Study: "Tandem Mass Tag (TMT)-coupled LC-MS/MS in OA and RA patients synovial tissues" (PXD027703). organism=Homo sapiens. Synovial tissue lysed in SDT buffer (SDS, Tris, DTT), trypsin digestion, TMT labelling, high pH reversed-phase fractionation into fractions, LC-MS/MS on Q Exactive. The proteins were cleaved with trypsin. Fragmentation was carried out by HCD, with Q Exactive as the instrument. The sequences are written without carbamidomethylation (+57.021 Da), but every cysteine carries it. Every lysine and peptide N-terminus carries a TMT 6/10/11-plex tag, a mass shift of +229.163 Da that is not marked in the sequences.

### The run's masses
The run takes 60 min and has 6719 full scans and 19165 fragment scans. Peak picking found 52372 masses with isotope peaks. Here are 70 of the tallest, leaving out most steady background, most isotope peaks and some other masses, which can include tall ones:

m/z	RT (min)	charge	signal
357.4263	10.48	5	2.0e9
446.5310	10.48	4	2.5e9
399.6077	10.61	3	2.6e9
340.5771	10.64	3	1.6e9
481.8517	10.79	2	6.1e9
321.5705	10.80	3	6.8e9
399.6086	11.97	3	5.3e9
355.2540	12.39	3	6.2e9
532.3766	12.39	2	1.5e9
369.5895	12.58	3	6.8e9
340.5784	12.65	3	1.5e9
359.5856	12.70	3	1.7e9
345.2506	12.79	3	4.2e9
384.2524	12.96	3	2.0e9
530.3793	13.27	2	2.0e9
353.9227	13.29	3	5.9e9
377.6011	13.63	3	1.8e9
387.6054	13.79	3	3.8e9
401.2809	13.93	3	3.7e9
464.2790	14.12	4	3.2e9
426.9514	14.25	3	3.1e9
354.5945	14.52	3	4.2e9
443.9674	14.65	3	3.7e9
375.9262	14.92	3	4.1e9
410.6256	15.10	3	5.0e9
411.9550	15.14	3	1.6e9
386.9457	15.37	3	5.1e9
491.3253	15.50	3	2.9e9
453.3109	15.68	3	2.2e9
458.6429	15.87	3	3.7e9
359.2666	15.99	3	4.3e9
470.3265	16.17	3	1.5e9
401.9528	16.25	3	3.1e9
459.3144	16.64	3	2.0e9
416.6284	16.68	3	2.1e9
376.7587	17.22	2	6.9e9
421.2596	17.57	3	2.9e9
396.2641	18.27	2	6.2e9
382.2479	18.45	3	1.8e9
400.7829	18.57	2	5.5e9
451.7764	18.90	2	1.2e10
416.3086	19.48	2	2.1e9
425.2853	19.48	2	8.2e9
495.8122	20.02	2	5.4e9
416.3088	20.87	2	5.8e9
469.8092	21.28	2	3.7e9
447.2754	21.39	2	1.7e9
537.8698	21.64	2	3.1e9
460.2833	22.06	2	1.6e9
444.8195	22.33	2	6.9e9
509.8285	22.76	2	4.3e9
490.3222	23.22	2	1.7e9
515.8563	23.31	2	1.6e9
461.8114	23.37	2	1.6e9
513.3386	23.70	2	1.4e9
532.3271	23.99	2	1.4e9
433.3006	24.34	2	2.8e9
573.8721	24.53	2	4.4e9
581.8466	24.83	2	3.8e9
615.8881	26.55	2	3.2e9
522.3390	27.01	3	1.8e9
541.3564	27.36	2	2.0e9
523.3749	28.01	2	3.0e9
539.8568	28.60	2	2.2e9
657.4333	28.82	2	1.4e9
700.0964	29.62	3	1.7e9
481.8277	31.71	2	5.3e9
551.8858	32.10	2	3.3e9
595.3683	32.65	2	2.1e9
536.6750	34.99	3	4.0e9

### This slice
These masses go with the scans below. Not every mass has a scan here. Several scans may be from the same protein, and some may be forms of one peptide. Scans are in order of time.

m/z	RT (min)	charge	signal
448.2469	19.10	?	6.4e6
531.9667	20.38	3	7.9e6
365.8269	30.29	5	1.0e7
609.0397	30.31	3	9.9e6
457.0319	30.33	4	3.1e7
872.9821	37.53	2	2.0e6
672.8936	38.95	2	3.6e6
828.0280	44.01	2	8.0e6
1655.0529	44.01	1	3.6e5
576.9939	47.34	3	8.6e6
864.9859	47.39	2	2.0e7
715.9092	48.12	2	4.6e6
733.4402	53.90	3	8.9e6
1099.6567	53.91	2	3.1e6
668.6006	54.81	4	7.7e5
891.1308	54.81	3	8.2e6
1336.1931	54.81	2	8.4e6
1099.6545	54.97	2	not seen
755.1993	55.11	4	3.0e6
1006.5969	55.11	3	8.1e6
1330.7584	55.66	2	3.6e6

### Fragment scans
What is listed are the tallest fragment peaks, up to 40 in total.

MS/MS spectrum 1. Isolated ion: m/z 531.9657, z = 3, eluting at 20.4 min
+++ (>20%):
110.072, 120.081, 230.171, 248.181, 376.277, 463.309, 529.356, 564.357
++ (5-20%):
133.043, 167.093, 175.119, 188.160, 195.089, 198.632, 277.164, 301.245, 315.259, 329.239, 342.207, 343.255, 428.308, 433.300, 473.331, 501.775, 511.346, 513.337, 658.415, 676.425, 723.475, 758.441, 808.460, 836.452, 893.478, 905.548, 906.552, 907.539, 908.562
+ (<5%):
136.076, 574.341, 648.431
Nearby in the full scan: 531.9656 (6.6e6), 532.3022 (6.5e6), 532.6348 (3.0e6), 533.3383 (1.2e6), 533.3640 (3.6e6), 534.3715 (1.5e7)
Best match: VVTFCGHTSK
Certainty: very strong
Peak assignments: imm H 110.072 | imm F 120.081 | imm C(cam) 133.043 | internal-GH-CO 167.093 | internal-GH 195.089 | intact tag 230.171 | a1 301.245 | b1 329.239 | y4-H2O^2 342.207 | y1 376.277 | b2 428.308 | y2 463.309 | b3-H2O 511.346 | b3 529.356 | y3 564.357 | a4 648.431 | b4-H2O 658.415 | b4 676.425 | y5 758.441 | a5 808.460 | b5 836.452 | b6 893.478

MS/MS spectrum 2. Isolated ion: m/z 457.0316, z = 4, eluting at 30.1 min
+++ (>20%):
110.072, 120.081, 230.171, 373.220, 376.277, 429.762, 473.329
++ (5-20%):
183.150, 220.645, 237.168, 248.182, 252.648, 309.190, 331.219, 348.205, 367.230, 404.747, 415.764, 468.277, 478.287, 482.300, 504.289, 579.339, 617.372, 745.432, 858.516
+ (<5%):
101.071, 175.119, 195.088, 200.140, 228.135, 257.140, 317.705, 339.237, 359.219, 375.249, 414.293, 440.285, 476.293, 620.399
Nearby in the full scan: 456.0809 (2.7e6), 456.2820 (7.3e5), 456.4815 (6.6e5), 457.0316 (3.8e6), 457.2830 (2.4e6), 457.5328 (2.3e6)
Best match: HHLQIPIHFPK
Certainty: very strong
Peak assignments: imm Q 101.071 | imm H 110.072 | imm F 120.081 | intact tag 230.171 | y2^2 237.168 | b2^2 252.648 | b3^2 309.190 | a1 339.237 | internal-PIH 348.205 | b1 367.230 | b4^2 373.220 | y1 376.277 | b5^2 429.762 | y2 473.329 | a2 476.293 | b6^2 478.287 | b2 504.289 | b3 617.372 | y3 620.399 | b4 745.432 | b5 858.516

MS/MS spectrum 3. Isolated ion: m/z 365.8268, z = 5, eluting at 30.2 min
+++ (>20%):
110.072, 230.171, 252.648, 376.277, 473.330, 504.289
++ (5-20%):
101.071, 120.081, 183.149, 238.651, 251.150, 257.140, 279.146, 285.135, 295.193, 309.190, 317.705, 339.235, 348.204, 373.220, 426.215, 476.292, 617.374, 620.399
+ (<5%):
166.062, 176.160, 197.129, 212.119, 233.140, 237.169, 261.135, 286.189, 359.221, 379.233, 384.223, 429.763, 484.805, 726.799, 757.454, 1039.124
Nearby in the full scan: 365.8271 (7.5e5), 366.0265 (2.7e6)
Same neutral mass as scan 2, in a different charge state and at about the same time. Shared peaks include that scan's b3, b3^2, b4^2, b5^2, y1, y2, y2^2 and y3.
Best match: HHLQIPIHFPK
Certainty: very strong
Peak assignments: imm Q 101.071 | imm H 110.072 | imm F 120.081 | intact tag 230.171 | y2^2 237.169 | internal-HL 251.150 | b2^2 252.648 | internal-HF-CO 257.140 | internal-HF 285.135 | b3^2 309.190 | a1 339.235 | internal-PIH 348.204 | b4^2 373.220 | y1 376.277 | y4^2 379.233 | b5^2 429.763 | y2 473.330 | a2 476.292 | b2 504.289 | b3 617.374 | y3 620.399 | y4 757.454

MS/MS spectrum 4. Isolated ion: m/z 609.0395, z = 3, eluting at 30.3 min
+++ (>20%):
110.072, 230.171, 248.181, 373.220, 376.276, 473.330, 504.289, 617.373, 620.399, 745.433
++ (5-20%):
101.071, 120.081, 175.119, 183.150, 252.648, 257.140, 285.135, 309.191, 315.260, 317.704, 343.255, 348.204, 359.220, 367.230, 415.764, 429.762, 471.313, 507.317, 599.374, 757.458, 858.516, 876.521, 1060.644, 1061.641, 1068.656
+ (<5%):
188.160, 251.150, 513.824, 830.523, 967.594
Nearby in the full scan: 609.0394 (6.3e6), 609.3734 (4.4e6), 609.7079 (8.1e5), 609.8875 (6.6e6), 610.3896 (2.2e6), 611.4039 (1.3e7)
Same neutral mass as scan 2, in a different charge state and at about the same time. Recurring here: that scan's b3^2, b4, b4^2, b5, b5^2, y1, y2 and y3.
Best match: HHLQIPIHFPK
Certainty: very strong
Peak assignments: imm Q 101.071 | imm H 110.072 | imm F 120.081 | intact tag 230.171 | internal-HL 251.150 | b2^2 252.648 | internal-HF-CO 257.140 | internal-HF 285.135 | b3^2 309.191 | internal-PIH 348.204 | b1 367.230 | b4^2 373.220 | y1 376.276 | b5^2 429.762 | y2 473.330 | b2 504.289 | b3 617.373 | y3 620.399 | b4 745.433 | y4 757.458 | a5 830.523 | b5 858.516 | y6 967.594 | b7 1068.656

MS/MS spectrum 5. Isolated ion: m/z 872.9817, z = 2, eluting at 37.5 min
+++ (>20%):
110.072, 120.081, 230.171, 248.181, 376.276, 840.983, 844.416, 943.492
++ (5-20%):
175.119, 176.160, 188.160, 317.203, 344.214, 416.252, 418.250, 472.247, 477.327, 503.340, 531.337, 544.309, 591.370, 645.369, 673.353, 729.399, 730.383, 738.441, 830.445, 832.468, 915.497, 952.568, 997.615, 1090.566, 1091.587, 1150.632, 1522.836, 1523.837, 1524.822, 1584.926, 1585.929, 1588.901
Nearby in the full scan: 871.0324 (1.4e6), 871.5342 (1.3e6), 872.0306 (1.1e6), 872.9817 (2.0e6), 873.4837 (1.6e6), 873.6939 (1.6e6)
Best match: STLM(ox)DTLFNTK
Certainty: very strong
Peak assignments: imm F 120.081 | intact tag 230.171 | b1 317.203 | y1 376.276 | b2 418.250 | y2 477.327 | a3 503.340 | b3 531.337 | y3 591.370 | b5-CH4SO 729.399 | y4 738.441 | b6-CH4SO 830.445 | precursor-CH4SO^2 840.983 | y6 952.568 | y8-CH4SO 1150.632

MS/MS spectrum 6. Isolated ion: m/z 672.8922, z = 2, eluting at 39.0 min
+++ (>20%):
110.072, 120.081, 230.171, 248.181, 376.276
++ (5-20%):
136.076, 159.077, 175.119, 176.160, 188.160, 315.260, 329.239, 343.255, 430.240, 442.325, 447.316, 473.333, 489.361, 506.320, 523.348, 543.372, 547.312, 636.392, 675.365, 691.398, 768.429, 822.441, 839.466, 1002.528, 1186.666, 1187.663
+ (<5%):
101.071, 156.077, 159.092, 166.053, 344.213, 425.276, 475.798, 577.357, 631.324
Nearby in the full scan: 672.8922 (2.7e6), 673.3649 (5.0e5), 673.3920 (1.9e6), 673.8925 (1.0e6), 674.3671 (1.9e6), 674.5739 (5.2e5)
Best match: IYANMFK
Certainty: very strong
Peak assignments: imm F 120.081 | imm Y 136.076 | intact tag 230.171 | a1 315.260 | b1 343.255 | y1 376.276 | b2 506.320 | y2 523.348 | b3 577.357 | b4 691.398 | y4 768.429 | b5 822.441 | y5 839.466 | y6 1002.528

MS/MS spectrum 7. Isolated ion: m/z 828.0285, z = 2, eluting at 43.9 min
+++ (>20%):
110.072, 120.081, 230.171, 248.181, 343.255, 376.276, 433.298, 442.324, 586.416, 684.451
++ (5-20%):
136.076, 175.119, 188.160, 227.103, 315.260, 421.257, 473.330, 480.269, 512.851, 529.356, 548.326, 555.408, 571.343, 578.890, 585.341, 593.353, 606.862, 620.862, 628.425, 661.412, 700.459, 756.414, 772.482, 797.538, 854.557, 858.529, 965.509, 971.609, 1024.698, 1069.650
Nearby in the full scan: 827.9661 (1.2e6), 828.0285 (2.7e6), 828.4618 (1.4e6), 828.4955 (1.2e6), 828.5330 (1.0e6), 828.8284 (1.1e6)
Best match: IVIELGTNPLK
Certainty: very strong
Peak assignments: intact tag 230.171 | a1 315.260 | b1 343.255 | y1 376.276 | y6-NH3^2 421.257 | b2 442.324 | b3 555.408 | y3 586.416 | b4 684.451 | y4 700.459 | b5 797.538 | b6 854.557 | y6 858.529 | y7 971.609 | b8 1069.650

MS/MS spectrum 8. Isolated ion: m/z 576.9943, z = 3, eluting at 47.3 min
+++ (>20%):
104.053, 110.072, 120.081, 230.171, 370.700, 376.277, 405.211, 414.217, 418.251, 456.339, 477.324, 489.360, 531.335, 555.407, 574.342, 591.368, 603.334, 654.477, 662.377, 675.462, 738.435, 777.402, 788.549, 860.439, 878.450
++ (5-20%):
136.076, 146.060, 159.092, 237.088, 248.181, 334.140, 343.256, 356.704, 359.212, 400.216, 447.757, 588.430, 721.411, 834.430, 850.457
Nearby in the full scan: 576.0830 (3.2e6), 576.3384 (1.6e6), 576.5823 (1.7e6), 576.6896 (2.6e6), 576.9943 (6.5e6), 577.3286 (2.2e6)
Against scan 5, this peptide measures about 15.99 Da lighter. Recurring here: that scan's b2, b3, y1, y2, y3 and y4.
Best match: STLMDTLFNTK
Certainty: very strong
Peak assignments: imm M 104.053 | imm F 120.081 | intact tag 230.171 | y1 376.277 | y8^3 400.216 | b2 418.251 | y2 477.324 | b3 531.335 | y3-NH3 574.342 | y3 591.368 | b4 662.377 | y4-NH3 721.411 | y4 738.435 | b5 777.402 | a6 850.457 | b6-H2O 860.439 | b6 878.450

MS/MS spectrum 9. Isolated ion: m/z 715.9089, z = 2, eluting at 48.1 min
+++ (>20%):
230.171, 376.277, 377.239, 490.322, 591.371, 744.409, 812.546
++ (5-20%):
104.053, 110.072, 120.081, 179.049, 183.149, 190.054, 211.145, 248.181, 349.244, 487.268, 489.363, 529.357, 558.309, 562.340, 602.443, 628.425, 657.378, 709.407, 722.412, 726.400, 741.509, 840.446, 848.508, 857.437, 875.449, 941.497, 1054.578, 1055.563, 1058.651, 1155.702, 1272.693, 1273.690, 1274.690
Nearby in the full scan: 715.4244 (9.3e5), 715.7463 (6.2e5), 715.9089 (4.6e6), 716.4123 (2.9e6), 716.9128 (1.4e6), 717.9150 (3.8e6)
Best match: FLTMFGEK
Certainty: very strong
Peak assignments: imm M 104.053 | imm F 120.081 | intact tag 230.171 | a1 349.244 | y1 376.277 | b1 377.239 | b2 490.322 | y3 562.340 | b3 591.371 | y4 709.407 | b4 722.412 | y5 840.446 | y6 941.497 | y7 1054.578

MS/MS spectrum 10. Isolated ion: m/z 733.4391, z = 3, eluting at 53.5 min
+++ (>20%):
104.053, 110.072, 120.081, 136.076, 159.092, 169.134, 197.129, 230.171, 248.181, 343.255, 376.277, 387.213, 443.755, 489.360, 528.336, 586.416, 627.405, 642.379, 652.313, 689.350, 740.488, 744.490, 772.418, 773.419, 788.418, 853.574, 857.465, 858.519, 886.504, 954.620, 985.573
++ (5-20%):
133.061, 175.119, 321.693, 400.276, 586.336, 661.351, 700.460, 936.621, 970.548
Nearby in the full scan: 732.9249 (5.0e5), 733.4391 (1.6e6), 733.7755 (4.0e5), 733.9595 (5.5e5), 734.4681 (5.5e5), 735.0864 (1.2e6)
Against scan 7, the neutral mass is about 543.25 Da heavier. Recurring here: that scan's y1, y3, y4 and y6. Moved by the same mass: that scan's b1 to 886.504 (b6 here), b2 to 985.573 (b7 here).
Best match: GLNQMIVIELGTNPLK
Certainty: very strong
Peak assignments: imm M 104.053 | intact tag 230.171 | y1 376.277 | b2 400.276 | y2 489.360 | y3 586.416 | b4 642.379 | y4 700.460 | b5 773.419 | y6 858.519 | b6 886.504 | b7 985.573

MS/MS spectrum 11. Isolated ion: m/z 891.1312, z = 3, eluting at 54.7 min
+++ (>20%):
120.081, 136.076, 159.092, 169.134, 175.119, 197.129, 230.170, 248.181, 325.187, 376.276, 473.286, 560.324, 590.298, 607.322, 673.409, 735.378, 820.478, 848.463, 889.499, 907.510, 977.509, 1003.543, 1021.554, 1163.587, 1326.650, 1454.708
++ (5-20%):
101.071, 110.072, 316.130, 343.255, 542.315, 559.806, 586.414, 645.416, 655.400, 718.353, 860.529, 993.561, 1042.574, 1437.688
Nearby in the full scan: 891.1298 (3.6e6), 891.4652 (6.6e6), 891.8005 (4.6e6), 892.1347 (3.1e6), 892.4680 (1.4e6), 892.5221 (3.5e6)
Best match: SGVSLFSNPVQYWEIQPSTFR
Certainty: very strong
Peak assignments: imm Q 101.071 | imm F 120.081 | imm Y 136.076 | imm W 159.092 | internal-PV-CO 169.134 | y1 175.119 | internal-PV 197.129 | intact tag 230.170 | internal-WE 316.130 | internal-PVQ 325.187 | b4-H2O 542.315 | b4 560.324 | y5-NH3 590.298 | y5 607.322 | a5 645.416 | b5-H2O 655.400 | b5 673.409 | y6-NH3 718.353 | y6 735.378 | b6 820.478 | y7 848.463 | b7-H2O 889.499 | b7 907.510 | y8 977.509 | a8 993.561 | b8-H2O 1003.543 | b8 1021.554 | y9 1163.587 | y10 1326.650 | y11-NH3 1437.688 | y11 1454.708

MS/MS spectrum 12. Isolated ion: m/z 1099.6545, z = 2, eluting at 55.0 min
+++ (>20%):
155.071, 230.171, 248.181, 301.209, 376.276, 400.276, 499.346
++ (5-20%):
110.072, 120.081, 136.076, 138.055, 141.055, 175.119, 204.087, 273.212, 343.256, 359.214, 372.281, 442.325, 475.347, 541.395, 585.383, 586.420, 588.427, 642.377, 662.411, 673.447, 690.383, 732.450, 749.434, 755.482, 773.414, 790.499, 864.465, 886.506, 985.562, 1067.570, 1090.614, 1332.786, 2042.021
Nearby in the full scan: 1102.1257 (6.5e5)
The same neutral mass as scan 10, in a different charge state. The peaks in common include that scan's b2, b4, b5, b6, b7, y1 and y3.
Best match: GLNQMIVIELGTNPLK
Certainty: strong
Peak assignments: intact tag 230.171 | a2 372.281 | y1 376.276 | b2 400.276 | y3 586.420 | b4 642.377 | b5 773.414 | b6 886.506 | b7 985.562

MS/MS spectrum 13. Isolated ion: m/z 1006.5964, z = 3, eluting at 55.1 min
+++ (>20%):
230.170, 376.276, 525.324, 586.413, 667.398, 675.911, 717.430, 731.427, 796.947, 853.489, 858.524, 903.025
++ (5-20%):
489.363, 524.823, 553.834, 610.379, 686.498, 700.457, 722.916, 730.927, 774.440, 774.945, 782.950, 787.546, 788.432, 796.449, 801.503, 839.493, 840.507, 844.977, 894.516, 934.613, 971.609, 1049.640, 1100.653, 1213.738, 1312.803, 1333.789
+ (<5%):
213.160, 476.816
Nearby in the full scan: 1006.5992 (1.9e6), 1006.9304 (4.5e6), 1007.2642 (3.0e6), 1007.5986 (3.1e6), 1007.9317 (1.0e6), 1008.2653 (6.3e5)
Compared with scan 10, this peptide measures about 819.47 Da heavier. Shared peaks include scan 10's y1, y2, y3, y4 and y6.
Best match: KVTFN(deam)GLNQMIVIELGTNPLK
Certainty: very strong
Peak assignments: internal-IV 213.160 | intact tag 230.170 | y1 376.276 | y2 489.363 | b5^2 525.324 | b6^2 553.834 | y3 586.413 | b7^2 610.379 | b8^2 667.398 | b2 686.498 | y4 700.457 | b9-NH3^2 722.916 | b9^2 731.427 | b3 787.546 | b10-NH3^2 788.432 | b10^2 796.947 | y5 801.503 | y6-H2O 840.507 | b11-NH3^2 844.977 | b11^2 853.489 | y6 858.524 | b12-NH3^2 894.516 | b12^2 903.025 | b4 934.613 | y7 971.609 | b5 1049.640 | y8 1100.653 | y9 1213.738 | y10 1312.803 | b8 1333.789

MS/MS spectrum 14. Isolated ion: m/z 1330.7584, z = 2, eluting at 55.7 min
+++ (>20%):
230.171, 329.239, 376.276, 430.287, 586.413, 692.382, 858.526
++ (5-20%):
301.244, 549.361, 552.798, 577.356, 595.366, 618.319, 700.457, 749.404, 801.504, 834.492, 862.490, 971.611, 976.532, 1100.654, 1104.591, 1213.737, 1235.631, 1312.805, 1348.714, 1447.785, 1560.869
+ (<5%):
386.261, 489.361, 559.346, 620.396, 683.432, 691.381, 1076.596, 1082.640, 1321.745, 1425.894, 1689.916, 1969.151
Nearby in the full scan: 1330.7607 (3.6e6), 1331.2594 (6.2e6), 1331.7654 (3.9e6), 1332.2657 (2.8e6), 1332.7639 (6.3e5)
Against scan 13, this peptide measures about 357.27 Da lighter. Recurring here: scan 13's y3, y4, y5, y6, y7, y8, y9 and y10. Moved by the same mass: that scan's b2 to 329.239 (b1 here), b3 to 430.287 (b2 here), b4 to 577.356 (b3 here), b5 to 692.382 (b4 here), b8 to 976.532 (b7 here).
Best match: VTFN(deam)GLNQMIVIELGTNPLK
Certainty: very strong
Peak assignments: intact tag 230.171 | a1 301.244 | b1 329.239 | y1 376.276 | b2 430.287 | y2 489.361 | a3 549.361 | b3-H2O 559.346 | b3 577.356 | y3 586.413 | y4-NH3 683.432 | b4 692.382 | y4 700.457 | b5 749.404 | y5 801.504 | y13-NH3^2 834.492 | y6 858.526 | b6 862.490 | y7 971.611 | b7 976.532 | a8 1076.596 | y8-H2O 1082.640 | y8 1100.654 | b8 1104.591 | y9 1213.737 | b9 1235.631 | y10 1312.805 | precursor-H2O^2 1321.745 | b10 1348.714 | y11 1425.894 | b11 1447.785 | b12 1560.869 | b13 1689.916 | y16 1969.151

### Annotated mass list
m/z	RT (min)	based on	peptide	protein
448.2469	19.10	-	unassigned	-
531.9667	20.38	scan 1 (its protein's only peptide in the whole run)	VVTFCGHTSK	C1QC (rests on one peptide)
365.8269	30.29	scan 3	HHLQIPIHFPK	GSTK1
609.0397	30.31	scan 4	HHLQIPIHFPK	GSTK1
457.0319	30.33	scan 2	HHLQIPIHFPK	GSTK1
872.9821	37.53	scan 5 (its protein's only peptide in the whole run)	STLM(ox)DTLFNTK	SEPTIN6 (or a close relative) (rests on one peptide)
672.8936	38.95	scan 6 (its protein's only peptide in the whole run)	IYANMFK	FKBP5 (rests on one peptide)
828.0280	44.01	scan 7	IVIELGTNPLK	DCN
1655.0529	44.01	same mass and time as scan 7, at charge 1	IVIELGTNPLK	DCN
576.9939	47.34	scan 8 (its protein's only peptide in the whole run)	STLMDTLFNTK	SEPTIN6 (or a close relative) (rests on one peptide)
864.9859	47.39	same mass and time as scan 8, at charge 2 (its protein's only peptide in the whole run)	STLMDTLFNTK	SEPTIN6 (or a close relative) (rests on one peptide)
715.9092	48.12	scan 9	FLTMFGEK	MYL11 (or a close relative)
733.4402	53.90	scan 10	GLNQMIVIELGTNPLK	DCN
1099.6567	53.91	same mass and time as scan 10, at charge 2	GLNQMIVIELGTNPLK	DCN
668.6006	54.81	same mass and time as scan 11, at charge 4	SGVSLFSNPVQYWEIQPSTFR	DCN
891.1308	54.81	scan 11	SGVSLFSNPVQYWEIQPSTFR	DCN
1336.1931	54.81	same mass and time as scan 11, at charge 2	SGVSLFSNPVQYWEIQPSTFR	DCN
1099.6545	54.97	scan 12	GLNQMIVIELGTNPLK	DCN
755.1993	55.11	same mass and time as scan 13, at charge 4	KVTFN(deam)GLNQMIVIELGTNPLK	DCN
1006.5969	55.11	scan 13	KVTFN(deam)GLNQMIVIELGTNPLK	DCN
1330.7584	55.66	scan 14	VTFN(deam)GLNQMIVIELGTNPLK	DCN

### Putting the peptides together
- Scans 7, 10, 11, 12, 13 and 14: 5 peptides of Decorin (DCN, P07585). These scans cover residues 167-187 and 325-345 of its 359 residues.